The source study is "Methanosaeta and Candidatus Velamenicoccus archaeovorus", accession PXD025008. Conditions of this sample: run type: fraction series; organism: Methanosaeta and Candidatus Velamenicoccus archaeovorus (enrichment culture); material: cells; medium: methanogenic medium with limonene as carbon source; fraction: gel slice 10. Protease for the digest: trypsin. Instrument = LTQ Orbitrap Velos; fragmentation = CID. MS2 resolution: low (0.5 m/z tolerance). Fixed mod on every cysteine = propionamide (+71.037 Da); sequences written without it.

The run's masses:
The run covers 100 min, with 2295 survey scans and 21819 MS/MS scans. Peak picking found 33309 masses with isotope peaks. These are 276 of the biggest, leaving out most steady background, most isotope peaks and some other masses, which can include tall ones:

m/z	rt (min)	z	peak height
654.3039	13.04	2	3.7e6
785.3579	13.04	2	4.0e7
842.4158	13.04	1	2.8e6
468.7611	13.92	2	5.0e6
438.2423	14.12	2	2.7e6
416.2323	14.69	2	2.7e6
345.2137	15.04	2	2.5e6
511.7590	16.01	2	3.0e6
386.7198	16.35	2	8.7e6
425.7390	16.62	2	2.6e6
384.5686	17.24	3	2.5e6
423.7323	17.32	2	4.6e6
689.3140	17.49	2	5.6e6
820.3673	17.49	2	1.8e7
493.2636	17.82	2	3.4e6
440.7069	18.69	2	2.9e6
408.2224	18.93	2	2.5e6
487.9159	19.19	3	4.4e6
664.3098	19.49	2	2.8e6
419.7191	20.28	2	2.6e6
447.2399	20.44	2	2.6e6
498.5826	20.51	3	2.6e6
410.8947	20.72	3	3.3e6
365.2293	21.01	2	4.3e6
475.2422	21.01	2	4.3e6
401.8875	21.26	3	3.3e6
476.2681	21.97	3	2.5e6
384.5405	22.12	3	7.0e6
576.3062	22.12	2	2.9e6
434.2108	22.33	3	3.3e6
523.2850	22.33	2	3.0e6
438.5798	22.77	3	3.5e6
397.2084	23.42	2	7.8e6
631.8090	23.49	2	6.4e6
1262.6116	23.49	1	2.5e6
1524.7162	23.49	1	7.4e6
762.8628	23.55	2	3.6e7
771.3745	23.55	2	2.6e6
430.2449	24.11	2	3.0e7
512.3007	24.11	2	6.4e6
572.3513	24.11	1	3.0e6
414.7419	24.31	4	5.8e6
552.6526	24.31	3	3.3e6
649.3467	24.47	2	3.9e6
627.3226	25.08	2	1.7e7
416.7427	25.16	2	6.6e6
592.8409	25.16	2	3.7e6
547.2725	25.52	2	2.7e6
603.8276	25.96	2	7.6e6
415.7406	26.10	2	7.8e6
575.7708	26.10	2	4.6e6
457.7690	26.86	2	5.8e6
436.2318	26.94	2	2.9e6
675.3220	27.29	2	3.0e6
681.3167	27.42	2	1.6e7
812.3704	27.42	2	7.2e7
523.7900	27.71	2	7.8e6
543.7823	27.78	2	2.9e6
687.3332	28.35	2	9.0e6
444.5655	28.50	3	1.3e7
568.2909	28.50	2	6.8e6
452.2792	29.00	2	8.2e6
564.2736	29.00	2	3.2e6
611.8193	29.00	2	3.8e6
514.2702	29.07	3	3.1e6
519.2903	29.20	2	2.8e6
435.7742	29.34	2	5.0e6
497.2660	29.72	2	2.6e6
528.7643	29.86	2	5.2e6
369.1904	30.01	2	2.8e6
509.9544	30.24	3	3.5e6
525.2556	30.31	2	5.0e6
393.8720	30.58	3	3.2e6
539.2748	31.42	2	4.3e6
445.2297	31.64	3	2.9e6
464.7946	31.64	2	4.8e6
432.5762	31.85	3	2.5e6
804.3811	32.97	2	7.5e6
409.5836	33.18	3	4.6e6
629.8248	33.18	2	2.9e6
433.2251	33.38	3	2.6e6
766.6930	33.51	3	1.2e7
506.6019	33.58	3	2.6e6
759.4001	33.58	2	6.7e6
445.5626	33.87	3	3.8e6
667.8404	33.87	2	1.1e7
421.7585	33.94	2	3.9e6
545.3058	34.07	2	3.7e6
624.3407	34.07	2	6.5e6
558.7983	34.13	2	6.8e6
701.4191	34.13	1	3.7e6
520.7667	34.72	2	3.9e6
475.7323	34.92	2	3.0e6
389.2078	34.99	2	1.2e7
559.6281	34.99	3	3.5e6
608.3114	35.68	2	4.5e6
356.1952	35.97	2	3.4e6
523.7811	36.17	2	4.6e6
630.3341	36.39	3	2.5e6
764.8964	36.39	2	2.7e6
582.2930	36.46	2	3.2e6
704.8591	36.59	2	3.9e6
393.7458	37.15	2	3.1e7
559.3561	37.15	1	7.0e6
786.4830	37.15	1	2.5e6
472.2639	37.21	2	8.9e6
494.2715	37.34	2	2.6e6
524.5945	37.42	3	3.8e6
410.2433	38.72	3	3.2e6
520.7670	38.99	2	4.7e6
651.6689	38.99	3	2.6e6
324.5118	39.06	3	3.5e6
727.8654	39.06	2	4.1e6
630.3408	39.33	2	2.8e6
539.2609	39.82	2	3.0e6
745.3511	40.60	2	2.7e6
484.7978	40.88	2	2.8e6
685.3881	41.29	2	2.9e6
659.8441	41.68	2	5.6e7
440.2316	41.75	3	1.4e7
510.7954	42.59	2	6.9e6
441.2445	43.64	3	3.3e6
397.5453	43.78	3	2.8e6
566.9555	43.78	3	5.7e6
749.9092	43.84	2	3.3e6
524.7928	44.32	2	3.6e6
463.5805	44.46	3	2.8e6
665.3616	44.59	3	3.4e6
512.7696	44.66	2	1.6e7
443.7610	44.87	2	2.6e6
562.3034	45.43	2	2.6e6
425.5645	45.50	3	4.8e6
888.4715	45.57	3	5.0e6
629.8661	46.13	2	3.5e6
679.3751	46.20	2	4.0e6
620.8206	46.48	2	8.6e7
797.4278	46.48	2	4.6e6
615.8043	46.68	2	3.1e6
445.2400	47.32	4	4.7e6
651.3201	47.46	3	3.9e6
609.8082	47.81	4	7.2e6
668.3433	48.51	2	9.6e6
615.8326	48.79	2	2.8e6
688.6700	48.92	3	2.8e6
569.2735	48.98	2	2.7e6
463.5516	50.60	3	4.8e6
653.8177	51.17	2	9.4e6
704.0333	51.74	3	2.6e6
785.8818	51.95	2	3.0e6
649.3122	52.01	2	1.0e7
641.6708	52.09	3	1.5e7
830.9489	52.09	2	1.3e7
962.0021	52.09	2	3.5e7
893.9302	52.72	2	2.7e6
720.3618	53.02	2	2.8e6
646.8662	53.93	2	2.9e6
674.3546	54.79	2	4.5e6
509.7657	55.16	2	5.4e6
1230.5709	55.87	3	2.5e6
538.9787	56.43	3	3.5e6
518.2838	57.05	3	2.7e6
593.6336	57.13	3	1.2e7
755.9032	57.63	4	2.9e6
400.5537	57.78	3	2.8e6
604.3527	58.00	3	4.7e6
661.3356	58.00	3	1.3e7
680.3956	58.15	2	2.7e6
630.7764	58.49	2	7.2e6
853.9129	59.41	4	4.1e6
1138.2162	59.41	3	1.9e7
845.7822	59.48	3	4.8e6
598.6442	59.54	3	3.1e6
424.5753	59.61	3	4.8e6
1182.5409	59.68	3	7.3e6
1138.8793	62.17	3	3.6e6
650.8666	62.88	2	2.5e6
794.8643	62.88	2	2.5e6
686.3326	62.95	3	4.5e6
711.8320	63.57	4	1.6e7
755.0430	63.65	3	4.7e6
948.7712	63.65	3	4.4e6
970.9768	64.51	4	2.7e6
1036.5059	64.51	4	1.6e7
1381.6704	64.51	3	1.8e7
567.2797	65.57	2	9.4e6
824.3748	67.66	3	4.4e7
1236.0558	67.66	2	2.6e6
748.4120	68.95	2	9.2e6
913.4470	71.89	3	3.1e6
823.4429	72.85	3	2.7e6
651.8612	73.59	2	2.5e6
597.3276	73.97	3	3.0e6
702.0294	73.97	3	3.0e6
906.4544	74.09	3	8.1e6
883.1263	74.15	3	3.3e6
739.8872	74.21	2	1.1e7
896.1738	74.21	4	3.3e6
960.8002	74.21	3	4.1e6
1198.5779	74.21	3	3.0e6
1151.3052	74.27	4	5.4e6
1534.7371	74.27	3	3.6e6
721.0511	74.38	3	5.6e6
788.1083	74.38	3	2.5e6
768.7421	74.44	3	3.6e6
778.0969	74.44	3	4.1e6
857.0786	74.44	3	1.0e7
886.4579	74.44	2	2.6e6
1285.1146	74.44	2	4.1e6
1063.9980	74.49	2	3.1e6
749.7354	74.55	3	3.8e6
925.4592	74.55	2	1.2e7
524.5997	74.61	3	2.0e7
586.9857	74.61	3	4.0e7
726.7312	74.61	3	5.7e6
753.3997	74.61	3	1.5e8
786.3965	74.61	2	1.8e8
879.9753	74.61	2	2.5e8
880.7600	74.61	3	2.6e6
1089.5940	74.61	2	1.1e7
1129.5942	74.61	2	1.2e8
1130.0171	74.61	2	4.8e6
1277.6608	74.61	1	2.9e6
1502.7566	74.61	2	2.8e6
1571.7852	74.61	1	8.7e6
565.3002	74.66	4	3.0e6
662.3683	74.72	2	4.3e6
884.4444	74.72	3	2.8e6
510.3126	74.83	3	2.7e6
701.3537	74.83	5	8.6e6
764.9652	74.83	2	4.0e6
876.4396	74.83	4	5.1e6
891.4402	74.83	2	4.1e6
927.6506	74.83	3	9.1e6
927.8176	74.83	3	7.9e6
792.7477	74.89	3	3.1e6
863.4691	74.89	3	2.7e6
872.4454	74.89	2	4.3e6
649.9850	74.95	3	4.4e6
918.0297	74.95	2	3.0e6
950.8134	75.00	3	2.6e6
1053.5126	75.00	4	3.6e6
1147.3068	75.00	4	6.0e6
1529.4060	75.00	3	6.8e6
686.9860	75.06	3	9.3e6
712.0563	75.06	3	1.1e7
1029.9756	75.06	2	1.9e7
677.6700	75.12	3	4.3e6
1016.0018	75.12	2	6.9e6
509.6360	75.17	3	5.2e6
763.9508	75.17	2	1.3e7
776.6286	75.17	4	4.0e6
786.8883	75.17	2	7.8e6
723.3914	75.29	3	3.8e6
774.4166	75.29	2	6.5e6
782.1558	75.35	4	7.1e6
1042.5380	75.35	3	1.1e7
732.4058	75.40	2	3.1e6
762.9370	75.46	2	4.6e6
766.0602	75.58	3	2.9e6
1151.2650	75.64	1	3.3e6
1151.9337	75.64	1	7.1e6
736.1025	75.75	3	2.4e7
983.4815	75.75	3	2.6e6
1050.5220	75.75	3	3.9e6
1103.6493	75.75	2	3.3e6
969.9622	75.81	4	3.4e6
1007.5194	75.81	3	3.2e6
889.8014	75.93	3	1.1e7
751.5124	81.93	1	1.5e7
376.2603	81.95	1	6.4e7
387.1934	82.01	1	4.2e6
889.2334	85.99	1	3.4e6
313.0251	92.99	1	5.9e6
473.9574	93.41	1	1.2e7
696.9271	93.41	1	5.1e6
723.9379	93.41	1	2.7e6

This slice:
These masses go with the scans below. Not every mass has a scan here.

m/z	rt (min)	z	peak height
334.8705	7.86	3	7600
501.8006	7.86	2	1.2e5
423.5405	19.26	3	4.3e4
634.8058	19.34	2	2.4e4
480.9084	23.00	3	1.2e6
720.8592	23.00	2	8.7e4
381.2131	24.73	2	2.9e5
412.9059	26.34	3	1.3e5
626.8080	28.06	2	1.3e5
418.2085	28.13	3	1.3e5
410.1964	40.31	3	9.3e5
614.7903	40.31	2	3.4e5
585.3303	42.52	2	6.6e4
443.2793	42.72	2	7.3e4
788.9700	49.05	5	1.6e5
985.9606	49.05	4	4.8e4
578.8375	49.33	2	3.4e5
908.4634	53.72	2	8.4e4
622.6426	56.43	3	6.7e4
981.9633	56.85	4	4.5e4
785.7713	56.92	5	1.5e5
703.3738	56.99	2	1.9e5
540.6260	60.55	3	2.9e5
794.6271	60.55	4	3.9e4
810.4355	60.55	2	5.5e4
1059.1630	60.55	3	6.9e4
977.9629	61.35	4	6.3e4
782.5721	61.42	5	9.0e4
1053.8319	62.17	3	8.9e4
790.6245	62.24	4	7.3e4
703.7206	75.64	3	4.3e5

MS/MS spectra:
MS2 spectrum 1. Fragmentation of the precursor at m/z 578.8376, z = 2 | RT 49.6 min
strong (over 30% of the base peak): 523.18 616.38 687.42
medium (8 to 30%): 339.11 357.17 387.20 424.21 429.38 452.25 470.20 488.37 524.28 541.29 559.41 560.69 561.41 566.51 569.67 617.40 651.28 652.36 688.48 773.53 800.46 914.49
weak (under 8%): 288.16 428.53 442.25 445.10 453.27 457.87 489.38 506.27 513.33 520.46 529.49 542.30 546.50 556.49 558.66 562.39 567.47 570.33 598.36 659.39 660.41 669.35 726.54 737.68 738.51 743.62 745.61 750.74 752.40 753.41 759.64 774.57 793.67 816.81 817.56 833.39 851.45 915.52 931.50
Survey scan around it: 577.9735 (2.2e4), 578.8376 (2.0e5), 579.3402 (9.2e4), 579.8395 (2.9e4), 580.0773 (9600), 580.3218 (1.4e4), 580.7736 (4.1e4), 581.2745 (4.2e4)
Sequences that fit:
* ELNLAGATVLR	0.99
Ions assigned: 616.38 -> y6+; 687.42 -> y7+; 523.18 -> b5-H2O+; 541.29 -> b5+; 488.37 -> y4+; 452.25 -> b4-H2O+; 569.67 -> precursor-H2O++; 914.49 -> y9+; 339.11 -> b3-H2O+; 470.20 -> b4+; 617.40 -> y6+ isotope; 559.41 -> y5+; 688.48 -> y7+ isotope; 651.28 -> b7-H2O+; 800.46 -> y8+; 387.20 -> y3+; 357.17 -> b3+; 288.16 -> y2+; 442.25 -> a4+; 915.52 -> y9+ isotope; 513.33 -> a5+; 753.41 -> b8-NH3+; 851.45 -> b9-H2O+; 489.38 -> y4+ isotope; 752.40 -> b8-H2O+

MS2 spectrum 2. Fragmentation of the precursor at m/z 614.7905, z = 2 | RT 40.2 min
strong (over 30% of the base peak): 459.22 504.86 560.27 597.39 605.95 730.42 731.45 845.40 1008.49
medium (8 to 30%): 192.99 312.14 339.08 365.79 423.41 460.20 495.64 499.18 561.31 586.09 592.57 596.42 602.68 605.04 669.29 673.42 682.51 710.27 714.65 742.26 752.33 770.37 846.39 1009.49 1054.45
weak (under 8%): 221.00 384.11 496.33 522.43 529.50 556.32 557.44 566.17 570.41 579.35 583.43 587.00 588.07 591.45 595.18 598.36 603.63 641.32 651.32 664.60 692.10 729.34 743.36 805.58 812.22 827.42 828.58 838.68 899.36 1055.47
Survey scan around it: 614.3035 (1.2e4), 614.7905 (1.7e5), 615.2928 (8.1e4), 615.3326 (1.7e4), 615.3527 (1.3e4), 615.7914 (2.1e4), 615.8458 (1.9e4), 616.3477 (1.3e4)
Sequences that fit:
* GYYDGLTFHR	0.99
Ions assigned: 504.86 -> y8++; 730.42 -> y6+; 605.95 -> precursor-H2O++; 560.27 -> y4+; 845.40 -> y7+; 731.45 -> y6+ isotope; 459.22 -> y3+; 1008.49 -> y8+; 846.39 -> y7+ isotope; 561.31 -> y4+ isotope; 673.42 -> y5+; 1054.45 -> b9+; 365.79 -> y6++; 1009.49 -> y8+ isotope; 192.99 -> a2+; 499.18 -> b4+; 312.14 -> y2+; 423.41 -> y7++; 669.29 -> b6+; 770.37 -> b7+; 752.33 -> b7-H2O+; 460.20 -> y3+ isotope; 221.00 -> b2+; 1055.47 -> b9+ isotope; 899.36 -> b8-H2O+; 384.11 -> b3+; 641.32 -> a6+; 651.32 -> b6-H2O+; 556.32 -> b5+; 827.42 -> y7-H2O+

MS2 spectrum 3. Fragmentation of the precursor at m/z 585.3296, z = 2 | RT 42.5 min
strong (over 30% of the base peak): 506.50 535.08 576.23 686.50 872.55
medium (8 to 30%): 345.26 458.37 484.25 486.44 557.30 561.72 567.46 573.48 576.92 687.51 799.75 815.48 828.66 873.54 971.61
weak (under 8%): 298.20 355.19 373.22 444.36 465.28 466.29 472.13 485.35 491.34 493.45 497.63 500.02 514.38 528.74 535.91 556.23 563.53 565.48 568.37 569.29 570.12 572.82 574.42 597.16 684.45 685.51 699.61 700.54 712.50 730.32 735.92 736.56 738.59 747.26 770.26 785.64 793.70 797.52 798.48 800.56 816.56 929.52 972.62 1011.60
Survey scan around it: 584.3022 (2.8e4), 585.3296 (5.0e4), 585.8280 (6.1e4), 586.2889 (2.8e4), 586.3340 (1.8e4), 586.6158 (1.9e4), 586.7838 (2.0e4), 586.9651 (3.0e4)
Sequences that fit:
* TPVGEIDIVAR	0.99
Ions assigned: 872.55 -> y8+; 535.08 -> y10++; 686.50 -> y6+; 576.23 -> precursor-H2O++; 573.48 -> y5+; 873.54 -> y8+ isotope; 486.44 -> y9++; 971.61 -> y9+; 815.48 -> y7+; 458.37 -> y4+; 484.25 -> b5+; 687.51 -> y6+ isotope; 345.26 -> y3+; 712.50 -> b7+; 972.62 -> y9+ isotope; 298.20 -> b3+; 574.42 -> y5+ isotope; 684.45 -> a7+; 816.56 -> y7+ isotope; 355.19 -> b4+

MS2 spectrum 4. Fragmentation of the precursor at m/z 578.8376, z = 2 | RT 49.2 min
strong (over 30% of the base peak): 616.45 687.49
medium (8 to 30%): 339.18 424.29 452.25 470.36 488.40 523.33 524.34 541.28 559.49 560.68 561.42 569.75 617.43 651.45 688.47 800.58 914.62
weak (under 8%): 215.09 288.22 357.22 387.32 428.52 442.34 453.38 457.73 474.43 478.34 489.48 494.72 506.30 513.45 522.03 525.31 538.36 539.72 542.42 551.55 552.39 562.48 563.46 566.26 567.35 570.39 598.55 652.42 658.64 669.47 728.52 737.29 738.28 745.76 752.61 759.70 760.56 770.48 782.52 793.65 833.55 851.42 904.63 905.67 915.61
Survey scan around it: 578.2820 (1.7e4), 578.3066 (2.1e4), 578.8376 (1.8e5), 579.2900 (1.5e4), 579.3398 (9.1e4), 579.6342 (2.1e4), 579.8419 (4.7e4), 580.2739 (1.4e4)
The same precursor as scan 1 and at about the same time. Shared peaks include that scan's y2+, y3+, y4+, y5+, y6+, y7+, y8+ and y9+.
Sequences that fit:
* ELNLAGATVLR	0.99
Ions assigned: 616.45 -> y6+; 687.49 -> y7+; 523.33 -> b5-H2O+; 541.28 -> b5+; 488.40 -> y4+; 452.25 -> b4-H2O+; 569.75 -> precursor-H2O++; 914.62 -> y9+; 339.18 -> b3-H2O+; 688.47 -> y7+ isotope; 617.43 -> y6+ isotope; 559.49 -> y5+; 651.45 -> b7-H2O+; 470.36 -> b4+; 800.58 -> y8+; 357.22 -> b3+; 387.32 -> y3+; 288.22 -> y2+; 782.52 -> y8-H2O+; 442.34 -> a4+; 915.61 -> y9+ isotope; 489.48 -> y4+ isotope; 770.48 -> b8+

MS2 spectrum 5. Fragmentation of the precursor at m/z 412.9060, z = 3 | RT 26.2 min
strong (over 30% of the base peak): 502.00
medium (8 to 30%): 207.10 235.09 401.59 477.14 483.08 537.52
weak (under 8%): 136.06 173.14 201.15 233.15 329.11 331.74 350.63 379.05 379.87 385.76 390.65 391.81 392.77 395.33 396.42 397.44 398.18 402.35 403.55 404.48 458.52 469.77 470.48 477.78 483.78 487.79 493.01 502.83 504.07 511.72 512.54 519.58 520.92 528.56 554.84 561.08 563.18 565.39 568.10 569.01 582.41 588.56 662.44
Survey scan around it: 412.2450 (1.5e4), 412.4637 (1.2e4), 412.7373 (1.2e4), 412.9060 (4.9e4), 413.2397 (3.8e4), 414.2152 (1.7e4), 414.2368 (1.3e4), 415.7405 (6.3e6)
Sequences that fit: unknown

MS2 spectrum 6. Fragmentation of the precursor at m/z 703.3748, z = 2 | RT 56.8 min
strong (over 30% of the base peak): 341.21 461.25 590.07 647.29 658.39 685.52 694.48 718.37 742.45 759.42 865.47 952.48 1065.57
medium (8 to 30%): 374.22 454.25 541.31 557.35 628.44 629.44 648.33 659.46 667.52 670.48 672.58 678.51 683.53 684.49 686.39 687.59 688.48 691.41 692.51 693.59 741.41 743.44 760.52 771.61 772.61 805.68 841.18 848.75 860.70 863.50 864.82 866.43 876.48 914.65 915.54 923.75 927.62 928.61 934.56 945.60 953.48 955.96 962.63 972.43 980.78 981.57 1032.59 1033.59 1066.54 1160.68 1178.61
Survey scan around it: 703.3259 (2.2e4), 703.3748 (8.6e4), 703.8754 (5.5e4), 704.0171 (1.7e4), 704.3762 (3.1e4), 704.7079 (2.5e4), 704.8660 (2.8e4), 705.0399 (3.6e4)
Sequences that fit:
* NLLLSFAGESQAR	0.99
Ions assigned: 952.48 -> y9+; 647.29 -> y6+; 1065.57 -> y10+; 718.37 -> y7+; 865.47 -> y8+; 590.07 -> y11++; 341.21 -> b3+; 742.45 -> b7-NH3+; 461.25 -> y4+; 694.48 -> precursor-H2O++; 759.42 -> b7+; 670.48 -> b6-H2O+; 1178.61 -> y11+; 945.60 -> b9+; 688.48 -> b6+; 454.25 -> b4+; 953.48 -> y9+ isotope; 541.31 -> b5+; 1066.54 -> y10+ isotope; 741.41 -> b7-H2O+; 1160.68 -> b11+; 1032.59 -> b10+; 866.43 -> y8+ isotope; 648.33 -> y6+ isotope; 760.52 -> b7+ isotope; 743.44 -> b7-NH3+ isotope; 374.22 -> y3+; 1033.59 -> b10+ isotope

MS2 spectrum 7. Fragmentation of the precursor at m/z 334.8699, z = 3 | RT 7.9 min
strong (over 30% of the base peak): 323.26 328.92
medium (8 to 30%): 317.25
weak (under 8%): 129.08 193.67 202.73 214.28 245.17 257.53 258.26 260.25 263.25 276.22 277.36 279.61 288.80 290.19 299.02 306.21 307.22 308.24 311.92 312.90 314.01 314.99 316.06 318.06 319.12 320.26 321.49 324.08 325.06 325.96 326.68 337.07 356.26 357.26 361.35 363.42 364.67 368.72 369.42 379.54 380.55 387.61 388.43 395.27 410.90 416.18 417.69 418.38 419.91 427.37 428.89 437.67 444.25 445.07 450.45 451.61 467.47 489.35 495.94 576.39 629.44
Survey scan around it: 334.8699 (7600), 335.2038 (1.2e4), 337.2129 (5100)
Sequences that fit:
* KGAVASQTLK	0.99
Ions assigned: 328.92 -> precursor-H2O+++; 356.26 -> b4+; 288.80 -> y5++; 427.37 -> b5+; 576.39 -> y5+; 361.35 -> y3+; 357.26 -> b4+ isotope

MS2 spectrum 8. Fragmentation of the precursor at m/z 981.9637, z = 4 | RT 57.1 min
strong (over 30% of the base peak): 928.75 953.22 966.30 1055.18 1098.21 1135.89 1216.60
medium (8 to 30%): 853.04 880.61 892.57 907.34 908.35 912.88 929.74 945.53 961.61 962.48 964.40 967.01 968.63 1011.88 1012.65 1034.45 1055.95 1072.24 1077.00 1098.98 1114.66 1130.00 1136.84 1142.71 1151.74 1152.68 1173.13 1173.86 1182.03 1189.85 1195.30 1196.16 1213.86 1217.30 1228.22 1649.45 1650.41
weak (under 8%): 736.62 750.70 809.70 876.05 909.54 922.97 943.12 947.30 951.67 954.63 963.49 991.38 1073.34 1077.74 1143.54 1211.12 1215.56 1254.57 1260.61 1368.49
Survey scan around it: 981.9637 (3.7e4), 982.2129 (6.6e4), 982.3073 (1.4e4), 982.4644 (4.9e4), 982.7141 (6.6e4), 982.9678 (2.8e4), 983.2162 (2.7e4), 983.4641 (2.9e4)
Sequences that fit:
* FMELLEEIHGSGRPGEGQGPM(+15.99)GEYGPPPSEDLPSRR	0.60
* FM(+15.99)ELLEEIHGSGRPGEGQGPMGEYGPPPSEDLPSRR	0.30
Too few site-determining ions to place the modification firmly.
Ions assigned under the best match: 928.75 -> y27+++; 1098.21 -> y31+++; 1135.89 -> y32+++; 1055.18 -> y30+++; 1216.60 -> y34+++; 880.61 -> y25+++; 1649.45 -> b31++; 1072.24 -> y20++; 1142.71 -> b9+; 1213.86 -> y23++; 1228.22 -> b23++; 1143.54 -> b9+ isotope; 809.70 -> y23+++

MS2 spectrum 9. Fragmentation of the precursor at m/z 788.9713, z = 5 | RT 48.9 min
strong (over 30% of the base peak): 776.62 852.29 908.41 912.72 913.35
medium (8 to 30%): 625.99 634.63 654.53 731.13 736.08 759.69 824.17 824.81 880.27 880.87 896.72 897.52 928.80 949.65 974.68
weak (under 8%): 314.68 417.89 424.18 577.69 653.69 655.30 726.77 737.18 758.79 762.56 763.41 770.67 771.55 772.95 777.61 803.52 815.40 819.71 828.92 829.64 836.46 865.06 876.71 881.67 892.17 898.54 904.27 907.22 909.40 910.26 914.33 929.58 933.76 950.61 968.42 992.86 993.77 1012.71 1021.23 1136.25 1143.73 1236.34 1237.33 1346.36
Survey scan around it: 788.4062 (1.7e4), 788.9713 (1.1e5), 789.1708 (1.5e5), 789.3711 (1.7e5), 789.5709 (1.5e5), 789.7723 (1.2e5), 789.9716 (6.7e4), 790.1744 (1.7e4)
Sequences that fit:
* FM(+15.99)ELLEEIHGSGRPGEGQGPM(+15.99)GEYGPPPSEDLPSRR	0.95
Ions assigned: 908.41 -> b7+; 928.80 -> y27+++ or b17++; 880.87 -> y25+++; 736.08 -> y13++; 654.53 -> y12++; 625.99 -> y11++; 824.81 -> b23+++; 909.40 -> b7+ isotope; 828.92 -> y15++; 1236.34 -> b23++; 424.18 -> b3+; 1346.36 -> b25++

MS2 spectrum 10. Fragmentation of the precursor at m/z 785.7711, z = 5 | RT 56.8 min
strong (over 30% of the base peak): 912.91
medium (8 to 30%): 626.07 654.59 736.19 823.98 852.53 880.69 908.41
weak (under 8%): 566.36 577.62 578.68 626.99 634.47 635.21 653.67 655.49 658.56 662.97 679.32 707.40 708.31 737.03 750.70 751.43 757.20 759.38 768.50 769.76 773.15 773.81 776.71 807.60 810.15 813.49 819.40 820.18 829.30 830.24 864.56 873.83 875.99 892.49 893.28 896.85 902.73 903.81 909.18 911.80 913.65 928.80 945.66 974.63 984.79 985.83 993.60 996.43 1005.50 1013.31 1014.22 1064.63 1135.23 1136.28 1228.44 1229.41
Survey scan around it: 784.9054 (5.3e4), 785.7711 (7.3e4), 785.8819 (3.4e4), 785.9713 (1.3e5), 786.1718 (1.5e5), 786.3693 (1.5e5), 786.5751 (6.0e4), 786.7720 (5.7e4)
Compared with scan 9, this peptide measures about 16.00 Da lighter. Shared peaks include scan 9's y11++, y12++, y13++ and y25+++.
Sequences that fit:
* FMELLEEIHGSGRPGEGQGPM(+15.99)GEYGPPPSEDLPSRR	0.90
Ions assigned: 880.69 -> y25+++; 736.19 -> y13++; 654.59 -> y12++; 626.07 -> y11++; 634.47 -> b5+

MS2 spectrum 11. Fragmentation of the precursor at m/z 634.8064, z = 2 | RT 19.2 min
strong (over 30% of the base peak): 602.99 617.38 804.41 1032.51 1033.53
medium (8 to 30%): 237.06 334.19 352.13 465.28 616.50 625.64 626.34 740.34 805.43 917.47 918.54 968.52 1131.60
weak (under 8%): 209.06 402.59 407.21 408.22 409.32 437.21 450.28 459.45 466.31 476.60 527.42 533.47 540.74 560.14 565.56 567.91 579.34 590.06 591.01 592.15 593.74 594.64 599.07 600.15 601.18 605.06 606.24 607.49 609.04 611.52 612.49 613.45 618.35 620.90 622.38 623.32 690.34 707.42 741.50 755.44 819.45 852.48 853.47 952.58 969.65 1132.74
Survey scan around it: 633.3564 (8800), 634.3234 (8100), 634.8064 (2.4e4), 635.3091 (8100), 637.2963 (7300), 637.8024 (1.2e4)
Sequences that fit:
* HVDLPQEM(+15.99)QR	0.99
Ions assigned: 1032.51 -> y8+; 804.41 -> y6+; 1033.53 -> y8+ isotope; 625.64 -> precursor-H2O++; 465.28 -> b4+; 917.47 -> y7+; 237.06 -> b2+; 805.43 -> y6+ isotope; 352.13 -> b3+; 1131.60 -> y9+; 334.19 -> b3-H2O+; 918.54 -> y7+ isotope; 437.21 -> a4+; 1132.74 -> y9+ isotope; 819.45 -> b7+; 466.31 -> b4+ isotope; 450.28 -> y3+; 579.34 -> y4+; 707.42 -> y5+

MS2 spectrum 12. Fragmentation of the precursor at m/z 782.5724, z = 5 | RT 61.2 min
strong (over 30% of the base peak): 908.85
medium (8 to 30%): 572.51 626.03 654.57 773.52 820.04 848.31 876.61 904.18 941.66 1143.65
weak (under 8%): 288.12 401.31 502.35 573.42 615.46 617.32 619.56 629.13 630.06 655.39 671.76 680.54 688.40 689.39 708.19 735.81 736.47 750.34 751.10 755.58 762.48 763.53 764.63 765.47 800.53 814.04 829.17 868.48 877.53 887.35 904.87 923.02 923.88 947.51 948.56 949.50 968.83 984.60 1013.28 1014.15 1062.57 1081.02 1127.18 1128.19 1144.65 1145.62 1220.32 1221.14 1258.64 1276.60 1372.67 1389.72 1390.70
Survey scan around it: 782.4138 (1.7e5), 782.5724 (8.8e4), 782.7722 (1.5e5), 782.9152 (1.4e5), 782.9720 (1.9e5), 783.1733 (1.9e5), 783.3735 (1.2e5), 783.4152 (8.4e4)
Relative to scan 9, this peptide measures about 31.99 Da lighter. Recurring here: scan 9's y11++ and y12++. Moved by the same mass, divided by the ion's charge: scan 9's b23++ to 1220.32.
Sequences that fit:
* FMELLEEIHGSGRPGEGQGPMGEYGPPPSEDLPSRR	0.90
Ions assigned: 654.57 -> y12++; 904.18 -> y26+++; 820.04 -> y15-H2O++; 626.03 -> y11++; 941.66 -> y8-H2O+; 1220.32 -> b23++; 1127.18 -> b21++; 401.31 -> y3-NH3+; 800.53 -> y14++; 984.60 -> b18++

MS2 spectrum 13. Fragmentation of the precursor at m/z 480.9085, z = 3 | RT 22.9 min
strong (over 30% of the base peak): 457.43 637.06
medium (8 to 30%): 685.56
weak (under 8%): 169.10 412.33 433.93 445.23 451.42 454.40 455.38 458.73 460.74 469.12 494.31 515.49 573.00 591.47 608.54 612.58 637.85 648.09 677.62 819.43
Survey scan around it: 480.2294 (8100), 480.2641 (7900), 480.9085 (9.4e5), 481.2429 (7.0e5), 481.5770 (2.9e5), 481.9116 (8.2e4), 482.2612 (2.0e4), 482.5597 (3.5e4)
Sequences that fit:
* APGADYSSTHPPLK	0.99
Ions assigned: 457.43 -> y13+++; 637.06 -> y12++; 685.56 -> y13++; 648.09 -> b13++; 454.40 -> y4+; 573.00 -> y10++; 515.49 -> y9++; 608.54 -> y11++; 455.38 -> y4+ isotope

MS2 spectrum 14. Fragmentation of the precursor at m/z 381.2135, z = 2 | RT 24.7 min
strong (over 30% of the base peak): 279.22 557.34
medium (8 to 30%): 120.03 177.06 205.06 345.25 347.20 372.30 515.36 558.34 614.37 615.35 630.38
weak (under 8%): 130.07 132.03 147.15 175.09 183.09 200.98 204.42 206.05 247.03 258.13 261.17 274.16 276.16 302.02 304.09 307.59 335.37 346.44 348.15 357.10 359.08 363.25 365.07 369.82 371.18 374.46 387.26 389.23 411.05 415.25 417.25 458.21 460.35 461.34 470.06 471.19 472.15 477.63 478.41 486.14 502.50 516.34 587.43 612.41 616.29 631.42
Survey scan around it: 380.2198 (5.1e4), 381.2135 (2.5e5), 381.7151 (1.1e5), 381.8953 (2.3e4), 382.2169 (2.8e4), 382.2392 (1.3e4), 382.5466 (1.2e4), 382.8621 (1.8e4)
Sequences that fit:
* FGPIAEK	0.99
Ions assigned: 279.22 -> y5++; 557.34 -> y5+; 205.06 -> b2+; 614.37 -> y6+; 372.30 -> precursor-H2O++; 558.34 -> y5+ isotope; 347.20 -> y3+; 615.35 -> b6+; 177.06 -> a2+; 460.35 -> y4+; 387.26 -> a4+; 415.25 -> b4+; 458.21 -> a5+; 302.02 -> b3+; 486.14 -> b5+; 147.15 -> y1+; 461.34 -> y4+ isotope; 616.29 -> b6+ isotope

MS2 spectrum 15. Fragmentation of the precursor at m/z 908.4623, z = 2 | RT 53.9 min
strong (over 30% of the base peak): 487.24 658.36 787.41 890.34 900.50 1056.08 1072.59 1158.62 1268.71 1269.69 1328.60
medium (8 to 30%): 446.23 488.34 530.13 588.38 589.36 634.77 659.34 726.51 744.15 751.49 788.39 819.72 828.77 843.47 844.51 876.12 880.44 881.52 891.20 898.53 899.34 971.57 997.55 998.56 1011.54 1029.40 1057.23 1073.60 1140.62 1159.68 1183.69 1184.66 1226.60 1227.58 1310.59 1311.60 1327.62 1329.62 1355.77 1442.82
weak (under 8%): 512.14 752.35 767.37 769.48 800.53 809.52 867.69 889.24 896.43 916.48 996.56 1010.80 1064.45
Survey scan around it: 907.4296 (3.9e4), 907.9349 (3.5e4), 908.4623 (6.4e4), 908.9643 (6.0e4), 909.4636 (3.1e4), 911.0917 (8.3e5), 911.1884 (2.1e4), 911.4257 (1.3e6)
Sequences that fit:
* EIMSSPVTAIEPDASIR	0.99
Ions assigned: 1268.71 -> y12+; 787.41 -> y7+; 658.36 -> y6+; 1072.59 -> y10+; 900.50 -> y8+; 1269.69 -> y12+ isotope; 1158.62 -> b11+; 971.57 -> y9+; 1011.54 -> b10-H2O+; 1029.40 -> b10+; 898.53 -> b9-H2O+; 1140.62 -> b11-H2O+; 659.34 -> y6+ isotope; 446.23 -> y4+; 1355.77 -> y13+; 1073.60 -> y10+ isotope; 788.39 -> y7+ isotope; 1159.68 -> b11+ isotope; 899.34 -> b9-H2O+ isotope; 634.77 -> y12++; 1442.82 -> y14+; 769.48 -> y7-H2O+; 916.48 -> b9+

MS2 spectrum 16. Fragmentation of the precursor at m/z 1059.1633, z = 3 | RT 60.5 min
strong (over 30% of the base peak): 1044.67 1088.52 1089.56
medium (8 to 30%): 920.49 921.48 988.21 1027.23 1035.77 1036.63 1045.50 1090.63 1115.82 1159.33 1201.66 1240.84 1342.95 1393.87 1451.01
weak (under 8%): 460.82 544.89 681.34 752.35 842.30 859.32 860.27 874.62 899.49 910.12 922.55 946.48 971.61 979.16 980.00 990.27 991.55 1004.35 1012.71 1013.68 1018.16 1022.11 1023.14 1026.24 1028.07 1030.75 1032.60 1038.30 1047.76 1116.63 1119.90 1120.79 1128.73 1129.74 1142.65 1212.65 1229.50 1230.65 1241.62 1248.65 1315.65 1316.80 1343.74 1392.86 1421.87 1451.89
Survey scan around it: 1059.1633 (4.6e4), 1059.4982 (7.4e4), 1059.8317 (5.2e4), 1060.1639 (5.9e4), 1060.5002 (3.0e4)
Sequences that fit:
* M(+15.99)QDTGFYSGPEQKDFLNLPAPAASGQSFR	0.99
Ions assigned: 1088.52 -> y11+; 1044.67 -> b18++; 1089.56 -> y11+ isotope; 1035.77 -> b18-H2O++; 920.49 -> y9+; 1159.33 -> y22++; 1240.84 -> y23++; 1115.82 -> y21++; 988.21 -> b17++; 1451.01 -> y27++; 921.48 -> y9+ isotope; 1342.95 -> y25++; 1201.66 -> y12+; 1128.73 -> b20++; 1315.65 -> y13+; 1316.80 -> y13+ isotope; 859.32 -> b7+; 1229.50 -> b11+; 991.55 -> y10+; 752.35 -> y7+; 946.48 -> b8+; 681.34 -> y6+; 910.12 -> y17++; 842.30 -> b7-NH3+; 1230.65 -> b11+ isotope; 860.27 -> b7+ isotope

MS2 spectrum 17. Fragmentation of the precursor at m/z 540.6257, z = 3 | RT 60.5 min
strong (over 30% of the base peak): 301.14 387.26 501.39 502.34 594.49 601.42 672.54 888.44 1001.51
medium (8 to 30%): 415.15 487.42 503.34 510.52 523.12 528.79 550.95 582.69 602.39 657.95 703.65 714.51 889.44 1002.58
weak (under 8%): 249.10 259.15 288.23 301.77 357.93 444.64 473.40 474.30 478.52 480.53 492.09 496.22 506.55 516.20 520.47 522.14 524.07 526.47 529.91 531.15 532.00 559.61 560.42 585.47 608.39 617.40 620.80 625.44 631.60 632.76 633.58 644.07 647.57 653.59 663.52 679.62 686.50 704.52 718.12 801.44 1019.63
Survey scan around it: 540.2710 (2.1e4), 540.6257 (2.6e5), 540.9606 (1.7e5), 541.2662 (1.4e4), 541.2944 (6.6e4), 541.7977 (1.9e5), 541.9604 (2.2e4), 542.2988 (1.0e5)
Sequences that fit:
* EFGVTKDEIVDVLR	0.99
Ions assigned: 502.34 -> y4+; 594.49 -> y10++; 601.42 -> y5+; 1001.51 -> b9-H2O+; 888.44 -> b8-H2O+; 672.54 -> y12++; 501.39 -> b9-H2O++; 387.26 -> y3+; 301.14 -> y5++; 550.95 -> b10-H2O++; 1002.58 -> b9-H2O+ isotope; 415.15 -> b4-H2O+; 602.39 -> y5+ isotope; 889.44 -> b8-H2O+ isotope; 503.34 -> y4+ isotope; 510.52 -> b9++; 714.51 -> y6+; 657.95 -> b12-H2O++; 288.23 -> y2+; 617.40 -> b11++; 644.07 -> y11++; 259.15 -> b2-H2O+; 1019.63 -> b9+; 249.10 -> a2+

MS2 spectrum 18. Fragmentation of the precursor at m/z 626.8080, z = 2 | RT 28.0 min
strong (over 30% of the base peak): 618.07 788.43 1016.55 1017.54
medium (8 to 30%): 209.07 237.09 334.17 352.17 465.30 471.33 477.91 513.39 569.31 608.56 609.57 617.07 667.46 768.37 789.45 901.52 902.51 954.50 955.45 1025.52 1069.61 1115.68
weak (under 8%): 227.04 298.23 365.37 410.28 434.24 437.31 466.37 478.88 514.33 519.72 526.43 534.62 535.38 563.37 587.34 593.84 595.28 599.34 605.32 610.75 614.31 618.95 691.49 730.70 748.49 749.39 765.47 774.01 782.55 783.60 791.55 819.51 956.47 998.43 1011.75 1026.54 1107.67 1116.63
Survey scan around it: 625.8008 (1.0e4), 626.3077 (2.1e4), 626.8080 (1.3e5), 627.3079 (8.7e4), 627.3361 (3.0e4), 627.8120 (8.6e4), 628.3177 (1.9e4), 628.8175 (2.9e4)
Against scan 11, the neutral mass is about 16.00 Da lighter. Recurring here: scan 11's b2+, b3+, b4+ and b7+. Moved by the same mass: that scan's y3+ to 434.24, y4+ to 563.37, y5+ to 691.49, y6+ to 788.43, y7+ to 901.52.
Sequences that fit:
* HVDLPQEMQR	0.99
Ions assigned: 1016.55 -> y8+; 788.43 -> y6+; 1017.54 -> y8+ isotope; 618.07 -> precursor-H2O++; 901.52 -> y7+; 465.30 -> b4+; 789.45 -> y6+ isotope; 237.09 -> b2+; 352.17 -> b3+; 1115.68 -> y9+; 334.17 -> b3-H2O+; 902.51 -> y7+ isotope; 209.07 -> a2+; 1116.63 -> y9+ isotope; 434.24 -> y3+; 998.43 -> y8-H2O+; 437.31 -> a4+; 819.51 -> b7+; 563.37 -> y4+; 466.37 -> b4+ isotope; 691.49 -> y5+

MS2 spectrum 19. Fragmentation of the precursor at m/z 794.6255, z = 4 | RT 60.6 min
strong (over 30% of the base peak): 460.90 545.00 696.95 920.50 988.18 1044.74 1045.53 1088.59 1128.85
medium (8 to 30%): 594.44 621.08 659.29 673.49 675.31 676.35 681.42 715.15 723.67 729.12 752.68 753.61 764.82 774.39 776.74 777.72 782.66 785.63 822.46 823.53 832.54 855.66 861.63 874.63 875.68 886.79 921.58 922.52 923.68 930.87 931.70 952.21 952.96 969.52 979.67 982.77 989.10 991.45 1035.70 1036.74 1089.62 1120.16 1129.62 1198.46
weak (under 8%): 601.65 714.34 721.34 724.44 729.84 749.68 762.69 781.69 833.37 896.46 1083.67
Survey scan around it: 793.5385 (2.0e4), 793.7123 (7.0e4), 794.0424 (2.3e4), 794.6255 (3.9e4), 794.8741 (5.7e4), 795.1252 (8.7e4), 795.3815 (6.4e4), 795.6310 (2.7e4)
Same neutral mass as scan 16, in a different charge state and at about the same time. Recurring here: scan 16's b17++, b18++, b20++, y6+, y9+, y10+ and y11+.
Sequences that fit:
* M(+15.99)QDTGFYSGPEQKDFLNLPAPAASGQSFR	0.90
Ions assigned: 1044.74 -> b18++; 988.18 -> b17++; 460.90 -> y9++; 920.50 -> y9+; 1088.59 -> y11+; 1128.85 -> b20++; 545.00 -> y11++; 1089.62 -> y11+ isotope; 921.58 -> y9+ isotope; 1035.70 -> b18-H2O++; 874.63 -> b15++; 681.42 -> y6+; 930.87 -> b16++; 715.15 -> y14++; 991.45 -> y10+; 594.44 -> y5+

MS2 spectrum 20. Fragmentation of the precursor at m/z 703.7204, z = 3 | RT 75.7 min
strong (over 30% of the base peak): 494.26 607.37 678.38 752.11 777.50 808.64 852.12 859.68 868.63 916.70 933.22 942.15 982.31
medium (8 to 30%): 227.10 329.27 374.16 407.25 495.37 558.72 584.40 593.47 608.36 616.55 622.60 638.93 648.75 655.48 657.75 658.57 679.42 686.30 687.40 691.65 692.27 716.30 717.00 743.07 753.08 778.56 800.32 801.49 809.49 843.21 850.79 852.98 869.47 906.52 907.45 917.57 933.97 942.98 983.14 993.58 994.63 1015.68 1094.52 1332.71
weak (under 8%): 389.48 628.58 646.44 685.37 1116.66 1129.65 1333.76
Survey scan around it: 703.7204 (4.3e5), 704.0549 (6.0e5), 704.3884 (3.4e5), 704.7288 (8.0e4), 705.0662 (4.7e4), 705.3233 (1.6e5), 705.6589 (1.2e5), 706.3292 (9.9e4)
Sequences that fit:
* ILFPTDLSQTSEVALSFLK	0.99
Ions assigned: 942.15 -> y17++; 752.11 -> b14++; 868.63 -> y16++; 982.31 -> b18++; 852.12 -> b16++; 808.64 -> b15++; 678.38 -> y6+; 494.26 -> y4+; 777.50 -> y7+; 916.70 -> b17-H2O++; 607.37 -> y5+; 407.25 -> y3+; 906.52 -> y8+; 374.16 -> b3+; 778.56 -> y7+ isotope; 716.30 -> b13++; 743.07 -> b14-H2O++; 593.47 -> b11-H2O++; 679.42 -> y6+ isotope; 655.48 -> y12++; 993.58 -> y9+; 495.37 -> y4+ isotope; 1094.52 -> y10+; 227.10 -> b2+; 608.36 -> y5+ isotope; 1332.71 -> b12+; 558.72 -> b10++; 907.45 -> y8+ isotope; 646.44 -> y12-H2O++; 1116.66 -> b10+; 389.48 -> y7++; 1333.76 -> b12+ isotope

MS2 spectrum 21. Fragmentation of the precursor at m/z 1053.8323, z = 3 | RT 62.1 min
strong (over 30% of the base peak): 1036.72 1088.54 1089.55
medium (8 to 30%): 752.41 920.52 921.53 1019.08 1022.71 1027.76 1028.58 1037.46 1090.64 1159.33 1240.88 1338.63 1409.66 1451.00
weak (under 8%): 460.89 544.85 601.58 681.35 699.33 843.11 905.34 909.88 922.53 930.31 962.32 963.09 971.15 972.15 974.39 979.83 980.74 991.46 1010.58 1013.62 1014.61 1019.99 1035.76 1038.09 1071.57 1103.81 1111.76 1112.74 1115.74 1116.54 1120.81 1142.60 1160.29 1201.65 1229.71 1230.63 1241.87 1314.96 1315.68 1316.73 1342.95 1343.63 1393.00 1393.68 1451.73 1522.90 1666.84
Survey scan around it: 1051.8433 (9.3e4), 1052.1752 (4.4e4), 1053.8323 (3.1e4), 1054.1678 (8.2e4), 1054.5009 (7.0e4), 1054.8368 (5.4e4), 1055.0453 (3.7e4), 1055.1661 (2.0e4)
Relative to scan 16, this peptide measures about 15.99 Da lighter. The peaks in common include that scan's y10+, y11+, y12+, y13+, y21++, y22++, y23++ and y27++. Shifted by that mass, divided by the ion's charge: that scan's b8+ to 930.31, b18++ to 1036.72.
Sequences that fit:
* MQDTGFYSGPEQKDFLNLPAPAASGQSFR	0.99
Ions assigned: 1088.54 -> y11+; 1036.72 -> b18++; 1089.55 -> y11+ isotope; 1027.76 -> b18-H2O++; 920.52 -> y9+; 1159.33 -> y22++; 1451.00 -> y27++; 1240.88 -> y23++; 921.53 -> y9+ isotope; 752.41 -> y7+; 544.85 -> y11++; 1115.74 -> y21++; 1201.65 -> y12+; 1315.68 -> y13+; 1451.73 -> b13-H2O+; 1316.73 -> y13+ isotope; 681.35 -> y6+; 460.89 -> y9++; 1071.57 -> y11-NH3+; 991.46 -> y10+; 930.31 -> b8+

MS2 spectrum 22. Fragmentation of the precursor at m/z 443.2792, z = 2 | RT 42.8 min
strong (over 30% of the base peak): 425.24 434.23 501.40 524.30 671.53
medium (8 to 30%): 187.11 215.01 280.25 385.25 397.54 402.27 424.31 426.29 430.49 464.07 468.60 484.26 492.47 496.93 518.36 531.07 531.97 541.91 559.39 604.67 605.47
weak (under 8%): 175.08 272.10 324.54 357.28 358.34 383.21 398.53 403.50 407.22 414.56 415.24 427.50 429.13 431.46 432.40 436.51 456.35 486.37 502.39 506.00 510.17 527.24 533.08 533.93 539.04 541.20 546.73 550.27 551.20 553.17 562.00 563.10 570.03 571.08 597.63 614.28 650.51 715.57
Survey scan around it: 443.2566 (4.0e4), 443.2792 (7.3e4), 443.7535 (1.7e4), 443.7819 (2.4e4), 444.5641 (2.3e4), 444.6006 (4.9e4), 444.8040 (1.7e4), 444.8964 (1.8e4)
Sequences that fit:
* TIGIVGLGR	0.99
Ions assigned: 434.23 -> precursor-H2O++; 671.53 -> y7+; 501.40 -> y5+; 385.25 -> b4+; 402.27 -> y4+; 484.26 -> b5+; 187.11 -> a2+; 215.01 -> b2+; 541.20 -> b6+; 175.08 -> y1+; 272.10 -> b3+; 502.39 -> y5+ isotope

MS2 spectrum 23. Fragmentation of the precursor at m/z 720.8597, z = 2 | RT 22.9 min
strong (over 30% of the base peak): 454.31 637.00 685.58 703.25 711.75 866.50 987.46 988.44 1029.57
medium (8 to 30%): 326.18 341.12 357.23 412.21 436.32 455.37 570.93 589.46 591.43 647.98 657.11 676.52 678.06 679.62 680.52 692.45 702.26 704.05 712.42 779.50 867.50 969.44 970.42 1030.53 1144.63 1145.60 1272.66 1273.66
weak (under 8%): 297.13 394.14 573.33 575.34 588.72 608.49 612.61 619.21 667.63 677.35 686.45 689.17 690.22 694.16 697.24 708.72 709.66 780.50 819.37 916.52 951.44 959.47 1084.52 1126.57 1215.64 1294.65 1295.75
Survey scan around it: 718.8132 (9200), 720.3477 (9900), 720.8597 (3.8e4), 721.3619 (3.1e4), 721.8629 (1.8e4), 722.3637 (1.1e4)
Same neutral mass as scan 13, in a different charge state and at about the same time. Recurring here: that scan's b13++, y4+, y11++, y12++ and y13++.
Sequences that fit:
* APGADYSSTHPPLK	0.99
Ions assigned: 987.46 -> b10+; 685.58 -> y13++; 454.31 -> y4+; 711.75 -> precursor-H2O++; 988.44 -> b10+ isotope; 637.00 -> y12++; 1029.57 -> y9+; 866.50 -> y8+; 647.98 -> b13++; 1144.63 -> y10+; 969.44 -> b10-H2O+; 779.50 -> y7+; 455.37 -> y4+ isotope; 1030.53 -> y9+ isotope; 1145.60 -> y10+ isotope; 1272.66 -> y12+; 436.32 -> y4-H2O+; 591.43 -> y5+; 412.21 -> b5+; 676.52 -> y13-H2O++; 1273.66 -> y12+ isotope; 867.50 -> y8+ isotope; 970.42 -> b10-H2O+ isotope; 692.45 -> y6+; 357.23 -> y3+; 608.49 -> y11++; 959.47 -> a10+; 1084.52 -> b11+; 1294.65 -> b13+; 575.34 -> b6+; 780.50 -> y7+ isotope; 1215.64 -> y11+; 394.14 -> b5-H2O+; 1295.75 -> b13+ isotope; 297.13 -> b4+; 1126.57 -> y10-H2O+

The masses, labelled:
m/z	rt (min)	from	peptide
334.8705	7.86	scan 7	KGAVASQTLK
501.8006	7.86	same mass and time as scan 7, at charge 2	KGAVASQTLK
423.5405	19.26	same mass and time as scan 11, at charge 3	HVDLPQEM(+15.99)QR
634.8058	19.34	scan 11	HVDLPQEM(+15.99)QR
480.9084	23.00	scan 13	APGADYSSTHPPLK
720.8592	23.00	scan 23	APGADYSSTHPPLK
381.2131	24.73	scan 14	FGPIAEK
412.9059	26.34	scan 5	unassigned
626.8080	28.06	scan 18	HVDLPQEMQR
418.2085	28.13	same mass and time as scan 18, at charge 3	HVDLPQEMQR
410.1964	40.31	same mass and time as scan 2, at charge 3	GYYDGLTFHR
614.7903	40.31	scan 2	GYYDGLTFHR
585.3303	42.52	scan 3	TPVGEIDIVAR
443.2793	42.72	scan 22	TIGIVGLGR
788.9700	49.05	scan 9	FM(+15.99)ELLEEIHGSGRPGEGQGPM(+15.99)GEYGPPPSEDLPSRR
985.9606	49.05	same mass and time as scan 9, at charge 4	FM(+15.99)ELLEEIHGSGRPGEGQGPM(+15.99)GEYGPPPSEDLPSRR
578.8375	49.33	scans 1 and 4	ELNLAGATVLR
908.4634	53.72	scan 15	EIMSSPVTAIEPDASIR
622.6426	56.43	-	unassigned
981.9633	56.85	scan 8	FMELLEEIHGSGRPGEGQGPM(+15.99)GEYGPPPSEDLPSRR (site uncertain)
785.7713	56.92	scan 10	FMELLEEIHGSGRPGEGQGPM(+15.99)GEYGPPPSEDLPSRR
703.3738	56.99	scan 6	NLLLSFAGESQAR
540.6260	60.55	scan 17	EFGVTKDEIVDVLR
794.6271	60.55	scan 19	M(+15.99)QDTGFYSGPEQKDFLNLPAPAASGQSFR
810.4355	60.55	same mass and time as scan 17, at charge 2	EFGVTKDEIVDVLR
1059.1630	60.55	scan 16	M(+15.99)QDTGFYSGPEQKDFLNLPAPAASGQSFR
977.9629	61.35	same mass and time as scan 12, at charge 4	FMELLEEIHGSGRPGEGQGPMGEYGPPPSEDLPSRR
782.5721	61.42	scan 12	FMELLEEIHGSGRPGEGQGPMGEYGPPPSEDLPSRR
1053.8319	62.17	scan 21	MQDTGFYSGPEQKDFLNLPAPAASGQSFR
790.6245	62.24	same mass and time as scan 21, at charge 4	MQDTGFYSGPEQKDFLNLPAPAASGQSFR
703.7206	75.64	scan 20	ILFPTDLSQTSEVALSFLK